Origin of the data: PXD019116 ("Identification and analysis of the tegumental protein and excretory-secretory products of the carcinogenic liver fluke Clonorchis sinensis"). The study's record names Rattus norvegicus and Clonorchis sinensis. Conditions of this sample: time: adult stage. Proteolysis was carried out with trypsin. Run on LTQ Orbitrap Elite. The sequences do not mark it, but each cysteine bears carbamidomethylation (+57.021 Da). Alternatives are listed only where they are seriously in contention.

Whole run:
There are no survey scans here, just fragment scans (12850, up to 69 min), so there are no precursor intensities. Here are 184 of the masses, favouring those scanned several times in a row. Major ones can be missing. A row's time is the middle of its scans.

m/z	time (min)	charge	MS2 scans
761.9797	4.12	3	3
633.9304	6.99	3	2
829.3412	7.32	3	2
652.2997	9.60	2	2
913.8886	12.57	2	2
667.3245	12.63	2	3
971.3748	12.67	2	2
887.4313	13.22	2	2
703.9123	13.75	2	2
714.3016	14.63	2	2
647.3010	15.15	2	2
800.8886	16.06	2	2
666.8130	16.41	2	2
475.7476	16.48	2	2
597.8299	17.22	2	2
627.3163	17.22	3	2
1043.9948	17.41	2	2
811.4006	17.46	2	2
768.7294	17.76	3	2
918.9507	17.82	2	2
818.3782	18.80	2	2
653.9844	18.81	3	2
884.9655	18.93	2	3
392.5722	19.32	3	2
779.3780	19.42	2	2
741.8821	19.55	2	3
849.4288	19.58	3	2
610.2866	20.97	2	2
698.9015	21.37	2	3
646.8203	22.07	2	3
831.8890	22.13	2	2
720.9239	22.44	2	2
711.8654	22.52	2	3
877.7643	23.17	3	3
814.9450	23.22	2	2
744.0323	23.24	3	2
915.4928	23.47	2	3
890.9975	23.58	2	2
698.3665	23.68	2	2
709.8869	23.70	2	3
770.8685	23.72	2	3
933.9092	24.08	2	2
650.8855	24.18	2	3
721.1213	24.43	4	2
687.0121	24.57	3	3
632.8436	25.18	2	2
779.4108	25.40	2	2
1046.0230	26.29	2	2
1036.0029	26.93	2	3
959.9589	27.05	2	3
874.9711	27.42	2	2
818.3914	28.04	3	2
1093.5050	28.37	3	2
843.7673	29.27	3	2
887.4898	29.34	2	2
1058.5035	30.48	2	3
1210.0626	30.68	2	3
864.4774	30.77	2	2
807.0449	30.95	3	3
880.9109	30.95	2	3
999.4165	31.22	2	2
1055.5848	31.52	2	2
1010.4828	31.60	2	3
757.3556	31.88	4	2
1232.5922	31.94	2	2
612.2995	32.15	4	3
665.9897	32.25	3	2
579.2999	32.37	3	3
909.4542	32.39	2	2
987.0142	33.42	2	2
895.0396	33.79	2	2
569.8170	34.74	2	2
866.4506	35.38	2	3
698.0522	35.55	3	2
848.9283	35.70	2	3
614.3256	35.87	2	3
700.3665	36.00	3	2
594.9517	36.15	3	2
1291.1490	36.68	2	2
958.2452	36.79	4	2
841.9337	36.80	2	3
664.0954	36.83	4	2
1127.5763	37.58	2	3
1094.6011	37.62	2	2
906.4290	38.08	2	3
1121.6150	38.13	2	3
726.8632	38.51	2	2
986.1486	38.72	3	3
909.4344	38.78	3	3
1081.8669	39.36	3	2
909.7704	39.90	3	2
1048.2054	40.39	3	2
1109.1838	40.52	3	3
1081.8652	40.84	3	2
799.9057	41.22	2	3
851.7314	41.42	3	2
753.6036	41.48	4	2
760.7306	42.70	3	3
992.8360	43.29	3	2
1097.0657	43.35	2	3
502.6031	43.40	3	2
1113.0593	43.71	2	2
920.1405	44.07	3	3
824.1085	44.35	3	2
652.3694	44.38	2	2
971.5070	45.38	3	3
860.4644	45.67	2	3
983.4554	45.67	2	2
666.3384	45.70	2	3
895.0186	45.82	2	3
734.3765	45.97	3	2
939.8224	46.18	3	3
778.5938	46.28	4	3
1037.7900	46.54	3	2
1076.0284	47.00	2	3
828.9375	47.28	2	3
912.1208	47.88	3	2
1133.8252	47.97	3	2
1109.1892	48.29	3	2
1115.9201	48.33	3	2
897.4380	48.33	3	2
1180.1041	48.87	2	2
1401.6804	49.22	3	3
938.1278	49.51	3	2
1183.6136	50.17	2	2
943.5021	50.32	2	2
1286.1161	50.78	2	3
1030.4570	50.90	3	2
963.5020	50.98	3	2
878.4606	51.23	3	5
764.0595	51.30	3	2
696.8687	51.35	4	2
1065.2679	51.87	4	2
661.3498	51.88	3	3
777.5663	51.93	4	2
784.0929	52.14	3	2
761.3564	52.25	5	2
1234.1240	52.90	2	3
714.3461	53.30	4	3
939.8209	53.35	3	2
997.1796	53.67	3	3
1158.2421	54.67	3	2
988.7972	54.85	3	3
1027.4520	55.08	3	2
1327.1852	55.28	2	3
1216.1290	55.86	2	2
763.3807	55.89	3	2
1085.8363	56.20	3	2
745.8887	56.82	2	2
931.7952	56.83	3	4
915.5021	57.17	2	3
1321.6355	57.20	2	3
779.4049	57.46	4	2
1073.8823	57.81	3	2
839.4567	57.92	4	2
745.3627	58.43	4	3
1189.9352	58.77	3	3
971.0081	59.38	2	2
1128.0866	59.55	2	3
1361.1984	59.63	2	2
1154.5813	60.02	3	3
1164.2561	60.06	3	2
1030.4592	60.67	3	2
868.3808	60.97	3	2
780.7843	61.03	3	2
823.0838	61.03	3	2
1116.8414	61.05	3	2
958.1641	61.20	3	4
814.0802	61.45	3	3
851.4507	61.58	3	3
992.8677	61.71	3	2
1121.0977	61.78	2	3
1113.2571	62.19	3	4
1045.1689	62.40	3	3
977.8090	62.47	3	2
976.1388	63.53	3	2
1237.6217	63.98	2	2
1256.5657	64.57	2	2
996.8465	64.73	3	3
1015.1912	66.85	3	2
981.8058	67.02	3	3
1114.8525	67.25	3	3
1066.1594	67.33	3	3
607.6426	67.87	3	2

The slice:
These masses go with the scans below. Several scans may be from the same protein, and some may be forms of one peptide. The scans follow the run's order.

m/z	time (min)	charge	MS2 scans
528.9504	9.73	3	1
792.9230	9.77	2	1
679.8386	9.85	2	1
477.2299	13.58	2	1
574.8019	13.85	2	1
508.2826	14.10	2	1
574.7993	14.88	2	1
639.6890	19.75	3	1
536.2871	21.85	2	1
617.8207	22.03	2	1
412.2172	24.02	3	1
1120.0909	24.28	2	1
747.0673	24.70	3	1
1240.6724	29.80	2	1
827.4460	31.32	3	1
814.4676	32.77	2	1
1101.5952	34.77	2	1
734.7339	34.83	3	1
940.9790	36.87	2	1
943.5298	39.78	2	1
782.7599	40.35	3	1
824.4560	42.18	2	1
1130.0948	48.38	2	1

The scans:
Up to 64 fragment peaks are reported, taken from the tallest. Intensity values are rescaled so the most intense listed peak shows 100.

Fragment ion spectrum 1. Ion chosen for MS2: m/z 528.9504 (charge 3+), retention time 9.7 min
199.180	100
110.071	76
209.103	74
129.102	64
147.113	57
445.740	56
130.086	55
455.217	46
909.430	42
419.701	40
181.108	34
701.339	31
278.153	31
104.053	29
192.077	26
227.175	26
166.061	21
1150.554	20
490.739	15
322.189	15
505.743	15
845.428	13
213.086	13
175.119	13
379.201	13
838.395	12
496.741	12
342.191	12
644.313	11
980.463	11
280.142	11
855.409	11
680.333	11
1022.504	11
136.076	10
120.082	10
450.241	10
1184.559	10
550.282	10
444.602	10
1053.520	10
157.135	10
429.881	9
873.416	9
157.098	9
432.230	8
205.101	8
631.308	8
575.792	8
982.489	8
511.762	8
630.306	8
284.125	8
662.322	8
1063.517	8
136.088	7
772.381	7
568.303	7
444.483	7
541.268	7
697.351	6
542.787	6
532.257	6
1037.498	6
First choice: IIAHANRFPDATMK
Reliability: 0.99
Matched peaks: 147.113 [y1 +K], 278.153 [y2 +M], 379.201 [y3 +T], 450.241 [y4 +A], 662.322 [y6 +PD], 1150.554 [y10], 575.792 [y10++], 644.313 [y11++ +H], 429.881 [y11+++], 227.175 [b2 +II], 568.303 [b10++], 129.102 [y1-H2O], 130.086 [y1-NH3], 432.230 [y4-H2O], 199.180 [a2], 280.142 [int AHA], 284.125 [int PDA], 322.189 [int IAH], 342.191 [int ANR], 104.053 [Imm-M], 110.071 [Imm-H], 120.082 [Imm-F]

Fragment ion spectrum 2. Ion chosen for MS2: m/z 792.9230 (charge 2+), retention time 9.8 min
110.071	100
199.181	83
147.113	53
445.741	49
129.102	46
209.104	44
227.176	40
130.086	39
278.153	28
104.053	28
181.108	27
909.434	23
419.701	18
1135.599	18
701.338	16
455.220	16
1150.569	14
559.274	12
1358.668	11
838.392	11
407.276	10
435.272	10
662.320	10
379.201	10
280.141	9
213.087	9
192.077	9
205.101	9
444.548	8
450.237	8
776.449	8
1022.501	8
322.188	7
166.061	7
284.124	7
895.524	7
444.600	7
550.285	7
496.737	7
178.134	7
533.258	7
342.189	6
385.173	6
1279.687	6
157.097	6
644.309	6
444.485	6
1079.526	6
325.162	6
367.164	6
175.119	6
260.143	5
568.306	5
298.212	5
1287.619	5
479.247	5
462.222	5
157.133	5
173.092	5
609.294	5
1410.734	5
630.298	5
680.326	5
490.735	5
The same neutral mass as scan 1, at another charge and at about the same time. The peaks in common include that scan's b10++, y1, y2, y3, y4, y6, y10 and y11++.
First choice: IIAHANRFPDATMK
Reliability: 0.99
Matched peaks: 147.113 [y1 +K], 278.153 [y2 +M], 379.201 [y3 +T], 450.237 [y4 +A], 662.320 [y6 +PD], 1079.526 [y9 +NRF], 1150.569 [y10 +A], 1287.619 [y11 +H], 644.309 [y11++], 1358.668 [y12 +A], 227.176 [b2 +II], 298.212 [b3 +A], 435.272 [b4 +H], 776.449 [b7 +ANR], 1135.599 [b10 +FPD], 568.306 [b10++], 129.102 [y1-H2O], 130.086 [y1-NH3], 260.143 [y2-H2O], 199.181 [a2], 407.276 [a4], 173.092 [int AT], 181.108 [int AH-CO], 209.104 [int AH], 213.087 [int PD], 280.141 [int AHA], 284.124 [int PDA], 322.188 [int IAH], 342.189 [int ANR], 385.173 [int PDAT], 479.247 [int HANR], 104.053 [Imm-M], 110.071 [Imm-H]

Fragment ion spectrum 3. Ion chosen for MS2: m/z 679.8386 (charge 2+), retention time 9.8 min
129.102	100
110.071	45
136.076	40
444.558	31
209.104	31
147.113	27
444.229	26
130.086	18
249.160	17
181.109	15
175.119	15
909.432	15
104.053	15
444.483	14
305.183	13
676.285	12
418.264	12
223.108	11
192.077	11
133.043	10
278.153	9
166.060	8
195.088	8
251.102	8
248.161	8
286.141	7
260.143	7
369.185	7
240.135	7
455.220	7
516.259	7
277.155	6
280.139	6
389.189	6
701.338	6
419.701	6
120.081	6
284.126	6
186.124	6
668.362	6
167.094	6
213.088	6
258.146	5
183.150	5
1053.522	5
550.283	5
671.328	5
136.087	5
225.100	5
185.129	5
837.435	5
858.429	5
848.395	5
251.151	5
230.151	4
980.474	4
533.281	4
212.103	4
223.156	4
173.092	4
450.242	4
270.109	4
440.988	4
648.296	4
Against scan 1, the neutral mass is about 226.17 Da lighter. Shared peaks include that scan's y1, y2 and y4. Moved by the same mass, divided by the ion's charge: that scan's b10++ to 455.220 (b8++ here).
First choice: AHANRFPDATMK
Reliability: 0.99
Matched peaks: 147.113 [y1 +K], 278.153 [y2 +M], 450.242 [y4 +AT], 209.104 [b2 +AH], 280.139 [b3 +A], 550.283 [b5 +NR], 909.432 [b8 +FPD], 455.220 [b8++], 980.474 [b9 +A], 129.102 [y1-H2O], 130.086 [y1-NH3], 260.143 [y2-H2O], 389.189 [b7-NH3++], 181.109 [a2], 671.328 [precursor-NH3++], 284.126 [int PDA], 516.259 [int RFPD], 104.053 [Imm-M], 110.071 [Imm-H], 120.081 [Imm-F]

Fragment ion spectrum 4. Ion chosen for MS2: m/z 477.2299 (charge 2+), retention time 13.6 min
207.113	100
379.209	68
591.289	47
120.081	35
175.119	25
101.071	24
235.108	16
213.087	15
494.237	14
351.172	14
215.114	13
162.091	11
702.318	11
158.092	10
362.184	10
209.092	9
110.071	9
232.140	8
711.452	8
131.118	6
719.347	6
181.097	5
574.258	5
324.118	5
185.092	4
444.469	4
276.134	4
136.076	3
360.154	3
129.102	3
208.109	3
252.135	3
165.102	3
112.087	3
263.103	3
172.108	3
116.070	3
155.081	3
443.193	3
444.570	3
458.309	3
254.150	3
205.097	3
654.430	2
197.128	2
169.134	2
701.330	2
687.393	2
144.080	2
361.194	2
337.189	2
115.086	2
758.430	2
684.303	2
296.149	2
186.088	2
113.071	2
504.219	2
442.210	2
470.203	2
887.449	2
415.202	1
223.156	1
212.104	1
First choice: SFQPDFGR
Reliability: 0.99
Matched peaks: 175.119 [y1 +R], 232.140 [y2 +G], 379.209 [y3 +F], 494.237 [y4 +D], 591.289 [y5 +P], 296.149 [y5++], 719.347 [y6 +Q], 235.108 [b2 +SF], 158.092 [y1-NH3], 215.114 [y2-NH3], 362.184 [y3-NH3], 574.258 [y5-NH3], 701.330 [y6-H2O], 702.318 [y6-NH3], 351.172 [y6-H2O++], 442.210 [b4-H2O], 443.193 [b4-NH3], 207.113 [a2], 185.092 [int PD-CO], 205.097 [int FG], 213.087 [int PD], 263.103 [int DF], 276.134 [int FQ], 360.154 [int PDF], 101.071 [Imm-Q], 112.087 [Imm-R-NH3], 120.081 [Imm-F]

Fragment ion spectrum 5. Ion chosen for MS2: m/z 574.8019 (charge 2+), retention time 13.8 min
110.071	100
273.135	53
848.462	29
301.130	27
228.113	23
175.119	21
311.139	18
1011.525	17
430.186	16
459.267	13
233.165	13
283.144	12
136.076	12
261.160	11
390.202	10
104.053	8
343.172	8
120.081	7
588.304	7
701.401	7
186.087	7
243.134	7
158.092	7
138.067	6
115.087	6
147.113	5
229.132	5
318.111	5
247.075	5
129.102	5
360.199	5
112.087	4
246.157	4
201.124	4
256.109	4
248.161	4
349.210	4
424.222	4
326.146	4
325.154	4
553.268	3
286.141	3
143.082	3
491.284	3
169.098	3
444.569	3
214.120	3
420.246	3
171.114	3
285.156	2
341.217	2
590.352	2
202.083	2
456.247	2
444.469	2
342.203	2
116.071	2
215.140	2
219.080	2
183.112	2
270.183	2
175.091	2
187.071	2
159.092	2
First choice: HYFIEVNAR
Reliability: 0.99
Matched peaks: 175.119 [y1 +R], 246.157 [y2 +A], 360.199 [y3 +N], 459.267 [y4 +V], 588.304 [y5 +E], 848.462 [y7 +FI], 1011.525 [y8 +Y], 301.130 [b2 +HY], 158.092 [y1-NH3], 229.132 [y2-NH3], 343.172 [y3-NH3], 430.186 [b3-H2O], 273.135 [a2], 186.087 [int NA], 214.120 [int VN], 215.140 [int IE-CO], 233.165 [int FI-CO], 243.134 [int IE], 261.160 [int FI], 283.144 [int YF-CO], 285.156 [int VNA], 311.139 [int YF], 342.203 [int IEV], 390.202 [int FIE], 424.222 [int YFI], 456.247 [int IEVN], 553.268 [int YFIE], 110.071 [Imm-H], 112.087 [Imm-R-NH3], 120.081 [Imm-F], 136.076 [Imm-Y]

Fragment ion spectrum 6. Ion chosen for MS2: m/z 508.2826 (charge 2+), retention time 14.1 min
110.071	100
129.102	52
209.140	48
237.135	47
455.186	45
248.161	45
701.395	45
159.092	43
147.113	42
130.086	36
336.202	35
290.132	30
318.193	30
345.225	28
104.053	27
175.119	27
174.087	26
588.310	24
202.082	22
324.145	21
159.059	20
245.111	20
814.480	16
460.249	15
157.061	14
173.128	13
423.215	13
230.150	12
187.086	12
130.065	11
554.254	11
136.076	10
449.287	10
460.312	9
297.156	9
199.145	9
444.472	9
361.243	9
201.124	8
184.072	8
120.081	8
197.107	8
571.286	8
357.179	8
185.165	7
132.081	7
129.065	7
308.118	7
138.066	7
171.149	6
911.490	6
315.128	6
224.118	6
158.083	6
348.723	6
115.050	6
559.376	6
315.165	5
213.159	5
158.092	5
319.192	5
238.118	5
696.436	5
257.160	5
First choice: NSILQDAVR
Reliability: 0.99
Matched peaks: 175.119 [y1 +R], 345.225 [y3 +AV], 460.249 [y4 +D], 588.310 [y5 +Q], 701.395 [y6 +L], 814.480 [y7 +I], 202.082 [b2 +NS], 315.165 [b3 +I], 158.092 [y1-NH3], 257.160 [y2-NH3], 571.286 [y5-NH3], 184.072 [b2-H2O], 297.156 [b3-H2O], 174.087 [a2], 315.128 [int QDA], 357.179 [int LQD]

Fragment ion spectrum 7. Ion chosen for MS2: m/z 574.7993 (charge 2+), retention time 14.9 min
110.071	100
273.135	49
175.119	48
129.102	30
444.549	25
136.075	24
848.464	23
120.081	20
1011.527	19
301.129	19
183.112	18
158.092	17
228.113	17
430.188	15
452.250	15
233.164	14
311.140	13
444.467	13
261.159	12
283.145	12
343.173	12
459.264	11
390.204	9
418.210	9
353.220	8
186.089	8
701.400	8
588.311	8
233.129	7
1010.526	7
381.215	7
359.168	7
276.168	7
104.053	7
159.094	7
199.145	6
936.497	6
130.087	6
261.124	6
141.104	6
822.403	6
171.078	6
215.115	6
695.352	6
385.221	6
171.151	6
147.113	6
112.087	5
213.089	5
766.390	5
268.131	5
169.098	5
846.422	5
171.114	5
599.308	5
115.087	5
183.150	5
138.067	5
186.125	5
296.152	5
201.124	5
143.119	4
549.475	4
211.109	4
Same precursor as scan 5. Shared peaks include that scan's b2, y1, y4, y5, y7 and y8.
First choice: HYFIEVNAR
Reliability: 0.99
Matched peaks: 175.119 [y1 +R], 459.264 [y4 +VNA], 588.311 [y5 +E], 701.400 [y6 +I], 848.464 [y7 +F], 1011.527 [y8 +Y], 301.129 [b2 +HY], 158.092 [y1-NH3], 343.173 [y3-NH3], 430.188 [b3-H2O], 273.135 [a2], 186.089 [int NA], 233.164 [int FI-CO], 261.159 [int FI], 283.145 [int YF-CO], 311.140 [int YF], 390.204 [int FIE], 110.071 [Imm-H], 112.087 [Imm-R-NH3], 120.081 [Imm-F], 136.075 [Imm-Y]

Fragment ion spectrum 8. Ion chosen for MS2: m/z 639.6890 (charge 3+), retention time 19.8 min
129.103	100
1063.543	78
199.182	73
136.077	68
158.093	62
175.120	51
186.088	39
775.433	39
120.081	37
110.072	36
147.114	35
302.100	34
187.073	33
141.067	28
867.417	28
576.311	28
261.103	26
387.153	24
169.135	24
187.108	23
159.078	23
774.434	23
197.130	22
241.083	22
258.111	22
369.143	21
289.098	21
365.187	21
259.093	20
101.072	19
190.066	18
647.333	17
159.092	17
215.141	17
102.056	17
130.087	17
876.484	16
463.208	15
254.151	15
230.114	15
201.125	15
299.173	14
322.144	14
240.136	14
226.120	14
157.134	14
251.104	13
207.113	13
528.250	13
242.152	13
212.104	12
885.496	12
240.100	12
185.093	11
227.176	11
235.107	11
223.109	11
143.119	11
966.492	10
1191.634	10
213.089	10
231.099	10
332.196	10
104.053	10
First choice: LIQEEIKPVGYAIQCR
Reliability: 0.99
Matched peaks: 175.120 [y1 +R], 463.208 [y3 +QC], 647.333 [y5 +AI], 867.417 [y7 +GY], 966.492 [y8 +V], 1063.543 [y9 +P], 1191.634 [y10 +K], 227.176 [b2 +LI], 158.093 [y1-NH3], 199.182 [a2], 254.151 [int PVG], 369.143 [int QEE-H2O], 387.153 [int QEE], 101.072 [Imm-Q], 102.056 [Imm-E], 136.077 [Imm-Y]

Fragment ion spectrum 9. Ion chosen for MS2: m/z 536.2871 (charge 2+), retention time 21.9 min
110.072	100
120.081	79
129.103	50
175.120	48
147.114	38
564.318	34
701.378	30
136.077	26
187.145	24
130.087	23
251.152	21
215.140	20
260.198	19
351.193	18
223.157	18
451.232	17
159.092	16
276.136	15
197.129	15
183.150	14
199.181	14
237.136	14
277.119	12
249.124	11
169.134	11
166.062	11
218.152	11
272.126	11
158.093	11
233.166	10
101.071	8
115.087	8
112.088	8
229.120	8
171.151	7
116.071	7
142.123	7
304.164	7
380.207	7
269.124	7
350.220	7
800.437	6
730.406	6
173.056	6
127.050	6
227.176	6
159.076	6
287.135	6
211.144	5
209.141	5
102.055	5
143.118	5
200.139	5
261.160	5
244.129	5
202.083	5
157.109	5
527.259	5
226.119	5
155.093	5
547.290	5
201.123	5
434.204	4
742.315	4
First choice: GDVVHLFER
Reliability: 0.99
Matched peaks: 175.120 [y1 +R], 304.164 [y2 +E], 451.232 [y3 +F], 564.318 [y4 +L], 701.378 [y5 +H], 351.193 [y5++], 173.056 [b2 +GD], 272.126 [b3 +V], 157.109 [y1-H2O], 158.093 [y1-NH3], 287.135 [y2-NH3], 434.204 [y3-NH3], 547.290 [y4-NH3], 244.129 [a3], 209.141 [int VH-CO], 223.157 [int HL-CO], 233.166 [int LF-CO], 237.136 [int VH], 249.124 [int FE-CO], 251.152 [int HL], 261.160 [int LF], 277.119 [int FE], 350.220 [int VHL], 102.055 [Imm-E], 110.072 [Imm-H], 112.088 [Imm-R-NH3], 120.081 [Imm-F]

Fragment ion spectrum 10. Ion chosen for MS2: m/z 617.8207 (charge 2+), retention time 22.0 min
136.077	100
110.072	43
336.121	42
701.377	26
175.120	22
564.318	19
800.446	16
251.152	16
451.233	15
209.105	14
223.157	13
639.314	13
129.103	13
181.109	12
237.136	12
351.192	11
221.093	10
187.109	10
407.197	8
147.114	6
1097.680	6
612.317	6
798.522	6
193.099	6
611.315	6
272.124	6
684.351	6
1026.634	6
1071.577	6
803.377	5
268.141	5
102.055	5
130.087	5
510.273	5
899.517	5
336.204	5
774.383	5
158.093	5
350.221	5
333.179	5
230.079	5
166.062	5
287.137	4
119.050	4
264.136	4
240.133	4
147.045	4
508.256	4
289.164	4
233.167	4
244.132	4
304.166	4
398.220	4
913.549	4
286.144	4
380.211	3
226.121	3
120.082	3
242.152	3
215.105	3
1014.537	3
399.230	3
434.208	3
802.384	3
Against scan 9, the neutral mass is about 163.07 Da heavier. The peaks in common include that scan's y1, y2, y3, y4, y5 and y5++. Shifted by that mass: that scan's b2 to 336.121 (b3 here).
First choice: YGDVVHLFER
Reliability: 0.99
Matched peaks: 175.120 [y1 +R], 304.166 [y2 +E], 451.233 [y3 +F], 564.318 [y4 +L], 701.377 [y5 +H], 351.192 [y5++], 800.446 [y6 +V], 899.517 [y7 +V], 1014.537 [y8 +D], 221.093 [b2 +YG], 336.121 [b3 +D], 158.093 [y1-NH3], 287.137 [y2-NH3], 434.208 [y3-NH3], 684.351 [y5-NH3], 193.099 [a2], 187.109 [int DV-CO], 215.105 [int DV], 223.157 [int HL-CO], 237.136 [int VH], 251.152 [int HL], 272.124 [int GDV], 336.204 [int VVH], 350.221 [int VHL], 398.220 [int HLF], 102.055 [Imm-E], 110.072 [Imm-H], 120.082 [Imm-F], 136.077 [Imm-Y]

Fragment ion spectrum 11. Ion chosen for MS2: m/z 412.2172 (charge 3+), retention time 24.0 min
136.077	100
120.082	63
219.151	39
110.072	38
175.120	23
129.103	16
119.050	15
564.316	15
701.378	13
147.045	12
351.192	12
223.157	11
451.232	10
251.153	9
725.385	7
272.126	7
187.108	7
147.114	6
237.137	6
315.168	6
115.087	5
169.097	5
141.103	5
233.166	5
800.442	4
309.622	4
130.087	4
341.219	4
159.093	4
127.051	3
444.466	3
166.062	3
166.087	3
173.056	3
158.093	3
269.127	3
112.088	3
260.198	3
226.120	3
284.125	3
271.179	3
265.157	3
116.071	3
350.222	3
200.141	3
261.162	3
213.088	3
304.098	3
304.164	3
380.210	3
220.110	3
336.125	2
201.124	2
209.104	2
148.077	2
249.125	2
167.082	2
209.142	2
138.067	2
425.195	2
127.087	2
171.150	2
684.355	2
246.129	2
Same neutral mass as scan 10, in a different charge state, but 2 min later. Recurring here: that scan's b3, y1, y2, y3, y4, y5, y5++ and y6.
First choice: YGDVVHLFER
Reliability: 0.99
Matched peaks: 175.120 [y1 +R], 304.164 [y2 +E], 451.232 [y3 +F], 226.120 [y3++], 564.316 [y4 +L], 701.378 [y5 +H], 351.192 [y5++], 800.442 [y6 +V], 336.125 [b3 +YGD], 158.093 [y1-NH3], 684.355 [y5-NH3], 173.056 [int GD], 209.142 [int VH-CO], 223.157 [int HL-CO], 233.166 [int LF-CO], 237.137 [int VH], 251.153 [int HL], 261.162 [int LF], 272.126 [int GDV], 350.222 [int VHL], 110.072 [Imm-H], 112.088 [Imm-R-NH3], 120.082 [Imm-F], 136.077 [Imm-Y]

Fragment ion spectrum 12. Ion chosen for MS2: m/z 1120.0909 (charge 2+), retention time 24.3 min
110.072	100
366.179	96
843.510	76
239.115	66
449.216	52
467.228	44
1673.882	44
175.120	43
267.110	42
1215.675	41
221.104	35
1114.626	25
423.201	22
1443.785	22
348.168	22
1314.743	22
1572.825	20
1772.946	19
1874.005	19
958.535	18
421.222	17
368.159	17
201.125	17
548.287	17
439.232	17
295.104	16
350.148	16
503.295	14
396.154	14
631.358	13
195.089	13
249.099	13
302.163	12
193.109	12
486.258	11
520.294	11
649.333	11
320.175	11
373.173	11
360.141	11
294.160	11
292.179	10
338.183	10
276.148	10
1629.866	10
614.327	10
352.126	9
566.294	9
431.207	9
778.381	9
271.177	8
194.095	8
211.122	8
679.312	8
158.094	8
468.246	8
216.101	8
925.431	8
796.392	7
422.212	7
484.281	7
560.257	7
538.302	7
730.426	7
First choice: VEHTVTEEVTGVDLVQSQIR
Reliability: 0.99
Matched peaks: 175.120 [y1 +R], 503.295 [y4 +SQI], 631.358 [y5 +Q], 730.426 [y6 +V], 843.510 [y7 +L], 958.535 [y8 +D], 1114.626 [y10 +GV], 1215.675 [y11 +T], 1314.743 [y12 +V], 1443.785 [y13 +E], 1572.825 [y14 +E], 1673.882 [y15 +T], 1772.946 [y16 +V], 1874.005 [y17 +T], 366.179 [b3 +VEH], 467.228 [b4 +T], 566.294 [b5 +V], 796.392 [b7 +TE], 925.431 [b8 +E], 158.094 [y1-NH3], 271.177 [y2-NH3], 614.327 [y5-NH3], 348.168 [b3-H2O], 449.216 [b4-H2O], 548.287 [b5-H2O], 649.333 [b6-H2O], 778.381 [b7-H2O], 201.125 [a2], 338.183 [a3], 439.232 [a4], 538.302 [a5], 211.122 [int HT-CO], 216.101 [int QS], 221.104 [int HT-H2O], 239.115 [int HT], 249.099 [int EH-H2O], 267.110 [int EH], 350.148 [int EHT-H2O], 360.141 [int TEE], 368.159 [int EHT], 373.173 [int TGVD], 110.072 [Imm-H]

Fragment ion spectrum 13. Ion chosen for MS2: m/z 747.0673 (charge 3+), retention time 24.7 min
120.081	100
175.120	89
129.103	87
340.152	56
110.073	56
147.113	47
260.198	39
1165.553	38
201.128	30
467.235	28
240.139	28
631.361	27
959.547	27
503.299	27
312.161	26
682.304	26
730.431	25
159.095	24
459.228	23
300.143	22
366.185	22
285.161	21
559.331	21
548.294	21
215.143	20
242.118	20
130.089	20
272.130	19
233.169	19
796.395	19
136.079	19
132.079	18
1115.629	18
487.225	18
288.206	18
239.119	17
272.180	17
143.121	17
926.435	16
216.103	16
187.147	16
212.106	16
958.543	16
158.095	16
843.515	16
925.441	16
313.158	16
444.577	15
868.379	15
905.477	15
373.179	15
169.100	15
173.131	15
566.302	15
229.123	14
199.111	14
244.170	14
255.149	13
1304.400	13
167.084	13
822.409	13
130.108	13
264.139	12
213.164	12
The same neutral mass as scan 12, in a different charge state and at about the same time. Shared peaks include scan 12's b7, b8, y1, y4, y5, y6, y7 and y8.
First choice: VEHTVTEEVTGVDLVQSQIR
Reliability: 0.99
Matched peaks: 175.120 [y1 +R], 288.206 [y2 +I], 503.299 [y4 +SQ], 631.361 [y5 +Q], 730.431 [y6 +V], 843.515 [y7 +L], 958.543 [y8 +D], 229.123 [b2 +VE], 366.185 [b3 +H], 467.235 [b4 +T], 566.302 [b5 +V], 796.395 [b7 +TE], 925.441 [b8 +E], 158.095 [y1-NH3], 548.294 [b5-H2O], 201.128 [a2], 272.130 [int GVD], 373.179 [int TGVD], 110.073 [Imm-H]

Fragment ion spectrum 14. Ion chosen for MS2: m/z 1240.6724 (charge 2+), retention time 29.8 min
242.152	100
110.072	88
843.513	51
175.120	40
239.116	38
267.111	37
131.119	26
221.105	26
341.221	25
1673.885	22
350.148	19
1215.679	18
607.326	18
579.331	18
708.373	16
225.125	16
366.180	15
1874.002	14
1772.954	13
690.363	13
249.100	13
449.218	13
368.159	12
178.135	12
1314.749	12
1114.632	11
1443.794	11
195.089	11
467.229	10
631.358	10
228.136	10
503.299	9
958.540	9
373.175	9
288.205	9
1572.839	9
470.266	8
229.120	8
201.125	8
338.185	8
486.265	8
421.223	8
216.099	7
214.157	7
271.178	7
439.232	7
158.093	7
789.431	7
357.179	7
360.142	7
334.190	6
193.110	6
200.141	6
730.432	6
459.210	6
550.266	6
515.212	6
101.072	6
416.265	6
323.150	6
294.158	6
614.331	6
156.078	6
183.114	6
Relative to scan 13, the neutral mass is about 241.15 Da heavier. Recurring here: that scan's y1, y2, y4, y5, y6, y7 and y8. Shifted by that mass: that scan's b2 to 470.266 (b4 here), b3 to 607.326 (b5 here), b4 to 708.373 (b6 here).
First choice: LQVEHTVTEEVTGVDLVQSQIR
Reliability: 0.99
Matched peaks: 175.120 [y1 +R], 288.205 [y2 +I], 416.265 [y3 +Q], 503.299 [y4 +S], 631.358 [y5 +Q], 730.432 [y6 +V], 843.513 [y7 +L], 958.540 [y8 +D], 1114.632 [y10 +GV], 1215.679 [y11 +T], 1314.749 [y12 +V], 1443.794 [y13 +E], 1572.839 [y14 +E], 1673.885 [y15 +T], 1772.954 [y16 +V], 1874.002 [y17 +T], 242.152 [b2 +LQ], 341.221 [b3 +V], 470.266 [b4 +E], 607.326 [b5 +H], 708.373 [b6 +T], 158.093 [y1-NH3], 271.178 [y2-NH3], 614.331 [y5-NH3], 225.125 [b2-NH3], 690.363 [b6-H2O], 789.431 [b7-H2O], 214.157 [a2], 579.331 [a5], 183.114 [int TV-H2O], 200.141 [int QV-CO], 201.125 [int TV], 216.099 [int QS], 221.105 [int HT-H2O], 228.136 [int QV], 229.120 [int VE], 239.116 [int HT], 249.100 [int EH-H2O], 267.111 [int EH], 338.185 [int HTV], 350.148 [int EHT-H2O], 357.179 [int QVE], 360.142 [int TEE], 366.180 [int VEH], 368.159 [int EHT], 373.175 [int TGVD], 439.232 [int HTVT], 459.210 [int VTEE], 467.229 [int VEHT], 101.072 [Imm-Q], 110.072 [Imm-H]

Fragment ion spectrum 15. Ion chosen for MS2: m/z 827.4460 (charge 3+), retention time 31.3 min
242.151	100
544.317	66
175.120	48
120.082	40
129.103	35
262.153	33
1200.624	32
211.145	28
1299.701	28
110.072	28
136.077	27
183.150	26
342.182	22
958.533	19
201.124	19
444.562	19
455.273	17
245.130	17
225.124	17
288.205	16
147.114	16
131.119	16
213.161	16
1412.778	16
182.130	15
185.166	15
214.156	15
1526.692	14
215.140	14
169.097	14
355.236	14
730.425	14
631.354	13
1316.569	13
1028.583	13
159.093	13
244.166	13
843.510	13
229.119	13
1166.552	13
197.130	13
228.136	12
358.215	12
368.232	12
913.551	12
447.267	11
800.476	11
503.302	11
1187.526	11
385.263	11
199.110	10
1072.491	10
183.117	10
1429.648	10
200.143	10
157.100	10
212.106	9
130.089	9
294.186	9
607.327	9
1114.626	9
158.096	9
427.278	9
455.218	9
The same neutral mass as scan 14, in a different charge state, but 2 min later. The peaks in common include scan 14's y1, y2, y4, y5, y6, y7, y8 and y10.
First choice: LQVEHTVTEEVTGVDLVQSQIR
Reliability: 0.99
Matched peaks: 175.120 [y1 +R], 288.205 [y2 +I], 503.302 [y4 +SQ], 631.354 [y5 +Q], 730.425 [y6 +V], 843.510 [y7 +L], 958.533 [y8 +D], 1114.626 [y10 +GV], 242.151 [b2 +LQ], 607.327 [b5 +VEH], 158.096 [y1-NH3], 225.124 [b2-NH3], 214.156 [a2], 110.072 [Imm-H]
Probably co-isolated: KPLEDIFCQFDSR (2+), giving 262.153 [y2], 1072.491 [y8], 1187.526 [y9], 1316.569 [y10], 1429.648 [y11]

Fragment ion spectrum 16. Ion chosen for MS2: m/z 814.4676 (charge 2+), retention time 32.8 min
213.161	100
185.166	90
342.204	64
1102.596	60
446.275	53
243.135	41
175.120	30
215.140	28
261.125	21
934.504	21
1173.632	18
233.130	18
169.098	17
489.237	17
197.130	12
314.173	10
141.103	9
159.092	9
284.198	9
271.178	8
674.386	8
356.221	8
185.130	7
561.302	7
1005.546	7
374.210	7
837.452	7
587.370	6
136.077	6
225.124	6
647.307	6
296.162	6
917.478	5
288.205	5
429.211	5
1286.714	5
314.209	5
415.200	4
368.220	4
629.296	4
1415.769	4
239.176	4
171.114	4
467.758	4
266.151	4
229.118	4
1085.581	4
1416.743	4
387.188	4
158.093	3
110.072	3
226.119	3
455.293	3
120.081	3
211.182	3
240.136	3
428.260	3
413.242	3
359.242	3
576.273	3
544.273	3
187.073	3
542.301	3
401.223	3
First choice: VIEIAPAPYLDSAIR
Reliability: 0.99
Matched peaks: 175.120 [y1 +R], 288.205 [y2 +I], 359.242 [y3 +A], 446.275 [y4 +S], 561.302 [y5 +D], 674.386 [y6 +L], 837.452 [y7 +Y], 934.504 [y8 +P], 467.758 [y8++], 1005.546 [y9 +A], 1102.596 [y10 +P], 1173.632 [y11 +A], 1286.714 [y12 +I], 1415.769 [y13 +E], 213.161 [b2 +VI], 342.204 [b3 +E], 455.293 [b4 +I], 158.093 [y1-NH3], 271.178 [y2-NH3], 428.260 [y4-H2O], 544.273 [y5-NH3], 917.478 [y8-NH3], 185.166 [a2], 314.209 [a3], 141.103 [int AP-CO], 169.098 [int AP], 185.130 [int IA], 215.140 [int IE-CO], 225.124 [int IE-H2O], 229.118 [int LD], 233.130 [int PY-CO], 240.136 [int APA], 243.135 [int IE], 261.125 [int PY], 266.151 [int PAP], 296.162 [int EIA-H2O], 314.173 [int EIA], 356.221 [int IEI], 374.210 [int PYL], 387.188 [int LDSA], 489.237 [int PYLD], 542.301 [int PAPYL], 576.273 [int PYLDS], 647.307 [int PYLDSA], 136.077 [Imm-Y]

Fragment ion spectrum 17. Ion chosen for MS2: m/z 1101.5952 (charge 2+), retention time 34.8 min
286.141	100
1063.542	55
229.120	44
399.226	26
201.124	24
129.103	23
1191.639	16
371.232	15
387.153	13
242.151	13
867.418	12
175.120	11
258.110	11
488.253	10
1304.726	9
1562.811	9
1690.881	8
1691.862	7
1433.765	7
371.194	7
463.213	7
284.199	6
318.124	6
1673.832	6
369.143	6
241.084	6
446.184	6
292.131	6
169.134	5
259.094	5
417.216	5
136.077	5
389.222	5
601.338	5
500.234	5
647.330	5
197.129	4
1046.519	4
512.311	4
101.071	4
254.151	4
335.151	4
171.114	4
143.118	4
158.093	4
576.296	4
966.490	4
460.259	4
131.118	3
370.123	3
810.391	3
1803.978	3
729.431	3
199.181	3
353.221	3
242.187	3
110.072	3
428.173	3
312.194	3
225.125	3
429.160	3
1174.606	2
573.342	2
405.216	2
Against scan 8, this peptide measures about 285.13 Da heavier. Recurring here: that scan's y1, y3, y5, y7, y8, y9 and y10. Shifted by that mass: that scan's b2 to 512.311 (b5 here).
First choice: DLGLIQEEIKPVGYAIQCR
Reliability: 0.99
Matched peaks: 175.120 [y1 +R], 335.151 [y2 +C], 463.213 [y3 +Q], 576.296 [y4 +I], 647.330 [y5 +A], 810.391 [y6 +Y], 867.418 [y7 +G], 966.490 [y8 +V], 1063.542 [y9 +P], 1191.639 [y10 +K], 1304.726 [y11 +I], 1433.765 [y12 +E], 1562.811 [y13 +E], 1690.881 [y14 +Q], 229.120 [b2 +DL], 286.141 [b3 +G], 399.226 [b4 +L], 512.311 [b5 +I], 158.093 [y1-NH3], 318.124 [y2-NH3], 446.184 [y3-NH3], 1046.519 [y9-NH3], 1174.606 [y10-NH3], 1673.832 [y14-NH3], 201.124 [a2], 371.232 [a4], 143.118 [int LG-CO], 169.134 [int PV-CO], 171.114 [int LG], 197.129 [int PV], 241.084 [int EE-H2O], 242.151 [int IQ], 242.187 [int IK], 254.151 [int PVG], 258.110 [int QE], 259.094 [int EE], 284.199 [int LGL], 292.131 [int GYA], 369.143 [int QEE-H2O], 371.194 [int IQE], 387.153 [int QEE], 405.216 [int GYAI], 417.216 [int PVGY], 488.253 [int PVGYA], 601.338 [int PVGYAI], 101.071 [Imm-Q], 136.077 [Imm-Y]

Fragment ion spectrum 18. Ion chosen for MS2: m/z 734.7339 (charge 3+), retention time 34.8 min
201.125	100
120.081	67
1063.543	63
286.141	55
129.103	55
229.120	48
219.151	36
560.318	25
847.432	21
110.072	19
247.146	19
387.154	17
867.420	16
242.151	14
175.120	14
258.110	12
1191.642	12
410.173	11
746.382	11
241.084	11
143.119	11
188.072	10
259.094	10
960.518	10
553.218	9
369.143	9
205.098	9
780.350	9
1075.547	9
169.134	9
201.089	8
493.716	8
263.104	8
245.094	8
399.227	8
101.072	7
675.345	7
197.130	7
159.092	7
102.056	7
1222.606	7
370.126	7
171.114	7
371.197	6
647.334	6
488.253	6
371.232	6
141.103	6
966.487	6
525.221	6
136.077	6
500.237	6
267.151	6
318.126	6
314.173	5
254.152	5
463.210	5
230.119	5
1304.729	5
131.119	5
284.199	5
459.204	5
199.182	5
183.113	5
Same neutral mass as scan 17, at another charge and at about the same time. Shared peaks include that scan's y1, y3, y5, y7, y8, y9, y10 and y11.
First choice: DLGLIQEEIKPVGYAIQCR
Reliability: 0.99
Matched peaks: 175.120 [y1 +R], 463.210 [y3 +QC], 647.334 [y5 +AI], 867.420 [y7 +GY], 966.487 [y8 +V], 1063.543 [y9 +P], 1191.642 [y10 +K], 1304.729 [y11 +I], 229.120 [b2 +DL], 286.141 [b3 +G], 399.227 [b4 +L], 318.126 [y2-NH3], 201.125 [a2], 371.232 [a4], 254.152 [int PVG], 284.199 [int LGL], 369.143 [int QEE-H2O], 371.197 [int IQE], 387.154 [int QEE], 488.253 [int PVGYA], 500.237 [int IQEE], 101.072 [Imm-Q], 102.056 [Imm-E], 136.077 [Imm-Y]

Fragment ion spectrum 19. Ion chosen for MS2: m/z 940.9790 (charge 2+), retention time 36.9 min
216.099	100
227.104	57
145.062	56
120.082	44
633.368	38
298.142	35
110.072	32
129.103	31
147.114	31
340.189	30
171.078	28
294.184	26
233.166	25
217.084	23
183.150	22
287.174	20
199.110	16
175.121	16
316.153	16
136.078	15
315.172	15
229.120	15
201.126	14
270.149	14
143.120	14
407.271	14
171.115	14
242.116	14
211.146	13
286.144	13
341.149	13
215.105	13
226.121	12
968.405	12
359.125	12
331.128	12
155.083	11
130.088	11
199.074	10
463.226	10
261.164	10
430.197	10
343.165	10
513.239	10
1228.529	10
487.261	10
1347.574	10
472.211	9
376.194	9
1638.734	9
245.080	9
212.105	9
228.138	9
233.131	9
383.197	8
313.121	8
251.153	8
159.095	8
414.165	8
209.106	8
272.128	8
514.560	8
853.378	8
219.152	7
First choice: SGAVDTVFIDENPELFK
Reliability: 0.99
Matched peaks: 147.114 [y1 +K], 294.184 [y2 +F], 407.271 [y3 +L], 633.368 [y5 +PE], 145.062 [b2 +SG], 216.099 [b3 +A], 315.172 [b4 +V], 430.197 [b5 +D], 129.103 [y1-H2O], 130.088 [y1-NH3], 513.239 [b6-H2O], 287.174 [a4], 228.138 [int GAV], 286.144 [int AVD], 298.142 [int VDT-H2O], 316.153 [int VDT], 340.189 [int PEL], 341.149 [int ENP], 343.165 [int GAVD], 359.125 [int DEN], 463.226 [int DTVF], 472.211 [int IDEN], 487.261 [int PELF], 120.082 [Imm-F]

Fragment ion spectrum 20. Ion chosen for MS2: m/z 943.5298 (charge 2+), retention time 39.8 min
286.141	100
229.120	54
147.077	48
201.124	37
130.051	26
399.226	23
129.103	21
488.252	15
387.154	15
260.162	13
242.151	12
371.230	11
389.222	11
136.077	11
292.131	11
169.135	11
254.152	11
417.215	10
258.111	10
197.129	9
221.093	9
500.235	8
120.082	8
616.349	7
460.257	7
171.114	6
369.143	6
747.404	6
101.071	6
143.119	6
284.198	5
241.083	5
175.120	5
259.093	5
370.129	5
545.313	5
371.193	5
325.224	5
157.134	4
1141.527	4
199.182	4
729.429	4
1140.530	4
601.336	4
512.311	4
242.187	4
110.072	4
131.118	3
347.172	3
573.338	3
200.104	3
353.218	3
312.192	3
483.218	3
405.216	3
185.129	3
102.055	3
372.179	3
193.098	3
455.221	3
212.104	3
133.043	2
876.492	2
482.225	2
Compared with scan 17, this peptide measures about 316.13 Da lighter. The peaks in common include scan 17's b2, b3, b4 and b5. Moved by the same mass: that scan's y3 to 147.077 (y1 here), y4 to 260.162 (y2 here), y9 to 747.404 (y7 here).
First choice: DLGLIQEEIKPVGYAIQ
Reliability: 0.60
Matched peaks: 147.077 [y1 +Q], 260.162 [y2 +I], 747.404 [y7], 229.120 [b2 +DL], 286.141 [b3 +G], 399.226 [b4 +L], 512.311 [b5 +I], 130.051 [y1-NH3], 242.151 [y2-H2O], 201.124 [a2], 371.230 [a4], 143.119 [int LG-CO], 157.134 [int AI-CO], 169.135 [int PV-CO], 171.114 [int LG], 185.129 [int AI], 193.098 [int GY-CO], 197.129 [int PV], 221.093 [int GY], 241.083 [int EE-H2O], 242.187 [int IK], 254.152 [int PVG], 258.111 [int QE], 259.093 [int EE], 284.198 [int LGL], 292.131 [int GYA], 325.224 [int KPV], 369.143 [int QEE-H2O], 371.193 [int IQE], 372.179 [int EEI], 387.154 [int QEE], 405.216 [int GYAI], 417.215 [int PVGY], 488.252 [int PVGYA], 500.235 [int IQEE], 601.336 [int PVGYAI], 101.071 [Imm-Q], 102.055 [Imm-E], 136.077 [Imm-Y]

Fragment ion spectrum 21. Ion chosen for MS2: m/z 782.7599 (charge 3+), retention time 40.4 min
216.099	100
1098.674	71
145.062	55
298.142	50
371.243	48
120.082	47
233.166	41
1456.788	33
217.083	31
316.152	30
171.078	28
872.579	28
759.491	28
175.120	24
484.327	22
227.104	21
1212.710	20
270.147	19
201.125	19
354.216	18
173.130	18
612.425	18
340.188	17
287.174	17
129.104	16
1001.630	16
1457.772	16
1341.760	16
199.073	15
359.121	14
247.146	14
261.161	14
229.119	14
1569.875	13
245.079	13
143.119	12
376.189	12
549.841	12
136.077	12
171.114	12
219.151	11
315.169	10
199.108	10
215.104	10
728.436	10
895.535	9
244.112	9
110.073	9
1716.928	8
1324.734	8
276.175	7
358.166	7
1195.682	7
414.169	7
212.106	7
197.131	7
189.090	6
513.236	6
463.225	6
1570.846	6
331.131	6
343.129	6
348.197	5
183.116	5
Against scan 19, the neutral mass is about 465.31 Da heavier. The peaks in common include scan 19's b2, b3 and b4. Shifted by that mass: scan 19's y1 to 612.425 (y5 here), y2 to 759.491 (y6 here), y3 to 872.579 (y7 here), y5 to 1098.674 (y9 here).
First choice: SGAVDTVFIDENPELFKLPVR
Reliability: 0.99
Matched peaks: 175.120 [y1 +R], 371.243 [y3 +PV], 484.327 [y4 +L], 612.425 [y5 +K], 759.491 [y6 +F], 872.579 [y7 +L], 1001.630 [y8 +E], 1098.674 [y9 +P], 549.841 [y9++], 1212.710 [y10 +N], 1341.760 [y11 +E], 1456.788 [y12 +D], 1569.875 [y13 +I], 1716.928 [y14 +F], 145.062 [b2 +SG], 216.099 [b3 +A], 315.169 [b4 +V], 354.216 [y3-NH3], 1195.682 [y10-NH3], 1324.734 [y11-NH3], 513.236 [b6-H2O], 287.174 [a4], 143.119 [int AV-CO], 171.114 [int AV], 173.130 [int TV-CO], 183.116 [int TV-H2O], 189.090 [int DT-CO], 197.131 [int PV], 199.073 [int DT-H2O], 199.108 [int PE-CO], 201.125 [int TV], 212.106 [int NP], 215.104 [int VD], 217.083 [int DT], 219.151 [int VF-CO], 227.104 [int PE], 229.119 [int ID], 233.166 [int FI-CO], 245.079 [int DE], 247.146 [int VF], 261.161 [int FI], 298.142 [int VDT-H2O], 316.152 [int VDT], 340.188 [int PEL], 358.166 [int IDE], 359.121 [int DEN], 376.189 [int FID], 728.436 [int PELFKL], 120.082 [Imm-F]

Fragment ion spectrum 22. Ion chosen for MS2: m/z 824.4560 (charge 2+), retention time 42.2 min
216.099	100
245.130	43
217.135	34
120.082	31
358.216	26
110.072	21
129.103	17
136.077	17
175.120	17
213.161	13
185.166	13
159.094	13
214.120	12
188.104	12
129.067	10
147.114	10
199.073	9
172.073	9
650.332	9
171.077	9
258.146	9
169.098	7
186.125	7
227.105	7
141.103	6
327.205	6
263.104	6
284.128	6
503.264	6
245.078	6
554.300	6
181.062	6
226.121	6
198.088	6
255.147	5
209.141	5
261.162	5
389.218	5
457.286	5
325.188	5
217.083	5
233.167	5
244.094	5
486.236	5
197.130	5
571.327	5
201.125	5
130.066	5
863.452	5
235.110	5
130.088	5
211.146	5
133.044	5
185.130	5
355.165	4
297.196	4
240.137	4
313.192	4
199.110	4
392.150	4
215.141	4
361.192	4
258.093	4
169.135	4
First choice: TNIPFLVNVFNNQK
Reliability: 0.90
Matched peaks: 147.114 [y1 +K], 389.218 [y3 +NQ], 503.264 [y4 +N], 650.332 [y5 +F], 863.452 [y7 +NV], 216.099 [b2 +TN], 129.103 [y1-H2O], 130.088 [y1-NH3], 258.146 [y2-NH3], 486.236 [y4-NH3], 198.088 [b2-H2O], 199.073 [b2-NH3], 188.104 [a2], 313.192 [int VNV], 325.188 [int NIP], 327.205 [int LVN], 358.216 [int IPF], 361.192 [int NVF], 457.286 [int PFLV], 571.327 [int PFLVN], 120.082 [Imm-F]

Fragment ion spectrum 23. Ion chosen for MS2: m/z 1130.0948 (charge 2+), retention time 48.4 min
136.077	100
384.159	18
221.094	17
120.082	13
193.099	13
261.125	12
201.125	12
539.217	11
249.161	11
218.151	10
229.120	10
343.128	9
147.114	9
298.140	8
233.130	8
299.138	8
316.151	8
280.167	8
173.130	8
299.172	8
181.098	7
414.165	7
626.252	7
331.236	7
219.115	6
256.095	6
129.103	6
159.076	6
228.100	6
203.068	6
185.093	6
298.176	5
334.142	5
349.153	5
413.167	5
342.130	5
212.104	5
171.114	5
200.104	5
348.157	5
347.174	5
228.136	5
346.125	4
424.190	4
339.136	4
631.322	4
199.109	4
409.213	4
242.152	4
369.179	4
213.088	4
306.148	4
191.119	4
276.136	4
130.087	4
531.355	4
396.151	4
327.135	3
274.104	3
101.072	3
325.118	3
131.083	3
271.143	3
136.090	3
First choice: IDSASAFAGAVISPYYDSLLAK
Reliability: 0.90
Matched peaks: 147.114 [y1 +K], 218.151 [y2 +A], 331.236 [y3 +L], 531.355 [y5 +SL], 229.120 [b2 +ID], 316.151 [b3 +S], 129.103 [y1-H2O], 130.087 [y1-NH3], 298.140 [b3-H2O], 369.179 [b4-H2O], 201.125 [a2], 200.104 [int AGA], 228.136 [int GAV], 256.095 [int DSA-H2O], 274.104 [int DSA], 276.136 [int FAG], 280.167 [int ISP-H2O], 298.176 [int ISP], 299.172 [int AGAV], 306.148 [int SAF], 347.174 [int AFAG], 348.157 [int SPY], 424.190 [int PYY], 539.217 [int PYYD], 626.252 [int PYYDS], 120.082 [Imm-F], 136.077 [Imm-Y]

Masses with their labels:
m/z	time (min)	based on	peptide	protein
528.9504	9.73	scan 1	IIAHANRFPDATMK	Pyruvate carboxylase (A0A8T1LZE6)
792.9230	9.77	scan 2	IIAHANRFPDATMK	Pyruvate carboxylase (A0A8T1LZE6)
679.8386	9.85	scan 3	AHANRFPDATMK	Pyruvate carboxylase (A0A8T1LZE6)
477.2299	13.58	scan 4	SFQPDFGR	Pyruvate carboxylase (A0A8T1LZE6)
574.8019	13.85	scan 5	HYFIEVNAR	Pyruvate carboxylase (A0A8T1LZE6)
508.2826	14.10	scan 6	NSILQDAVR	Pyruvate carboxylase (A0A8T1LZE6)
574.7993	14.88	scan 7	HYFIEVNAR	Pyruvate carboxylase (A0A8T1LZE6)
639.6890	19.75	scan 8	LIQEEIKPVGYAIQCR	Pyruvate carboxylase (A0A8T1LZE6)
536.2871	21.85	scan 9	GDVVHLFER	Pyruvate carboxylase (A0A8T1LZE6)
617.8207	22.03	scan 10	YGDVVHLFER	Pyruvate carboxylase (A0A8T1LZE6)
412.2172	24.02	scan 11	YGDVVHLFER	Pyruvate carboxylase (A0A8T1LZE6)
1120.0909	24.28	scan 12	VEHTVTEEVTGVDLVQSQIR	Pyruvate carboxylase (A0A8T1LZE6)
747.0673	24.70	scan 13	VEHTVTEEVTGVDLVQSQIR	Pyruvate carboxylase (A0A8T1LZE6)
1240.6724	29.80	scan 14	LQVEHTVTEEVTGVDLVQSQIR	Pyruvate carboxylase (A0A8T1LZE6)
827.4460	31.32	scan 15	LQVEHTVTEEVTGVDLVQSQIR	Pyruvate carboxylase (A0A8T1LZE6)
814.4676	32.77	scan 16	VIEIAPAPYLDSAIR	Pyruvate carboxylase (A0A8T1LZE6)
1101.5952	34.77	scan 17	DLGLIQEEIKPVGYAIQCR	Pyruvate carboxylase (A0A8T1LZE6)
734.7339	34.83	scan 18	DLGLIQEEIKPVGYAIQCR	Pyruvate carboxylase (A0A8T1LZE6)
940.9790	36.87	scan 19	SGAVDTVFIDENPELFK	Pyruvate carboxylase (A0A8T1LZE6)
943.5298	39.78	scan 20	DLGLIQEEIKPVGYAIQ (uncertain)	Pyruvate carboxylase (A0A8T1LZE6), if the peptide is right
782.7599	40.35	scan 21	SGAVDTVFIDENPELFKLPVR	Pyruvate carboxylase (A0A8T1LZE6)
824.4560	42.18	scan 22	TNIPFLVNVFNNQK	Pyruvate carboxylase (A0A8T1LZE6)
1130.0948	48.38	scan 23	IDSASAFAGAVISPYYDSLLAK	Pyruvate carboxylase (A0A8T1LZE6)

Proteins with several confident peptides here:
- Scans 1, 2, 3, 4, 5, 6, 7, 8, 9, 10, 11, 12, 13, 14, 15, 16, 17, 18, 19, 21, 22 and 23: 16 peptides of Pyruvate carboxylase (CSKR_100146, A0A8T1LZE6). These scans cover residues 260-269, 280-303, 327-357, 366-384, 393-400, 414-449, 464-477 and 480-500 of its 1185 residues. Scan 20 may belong here too.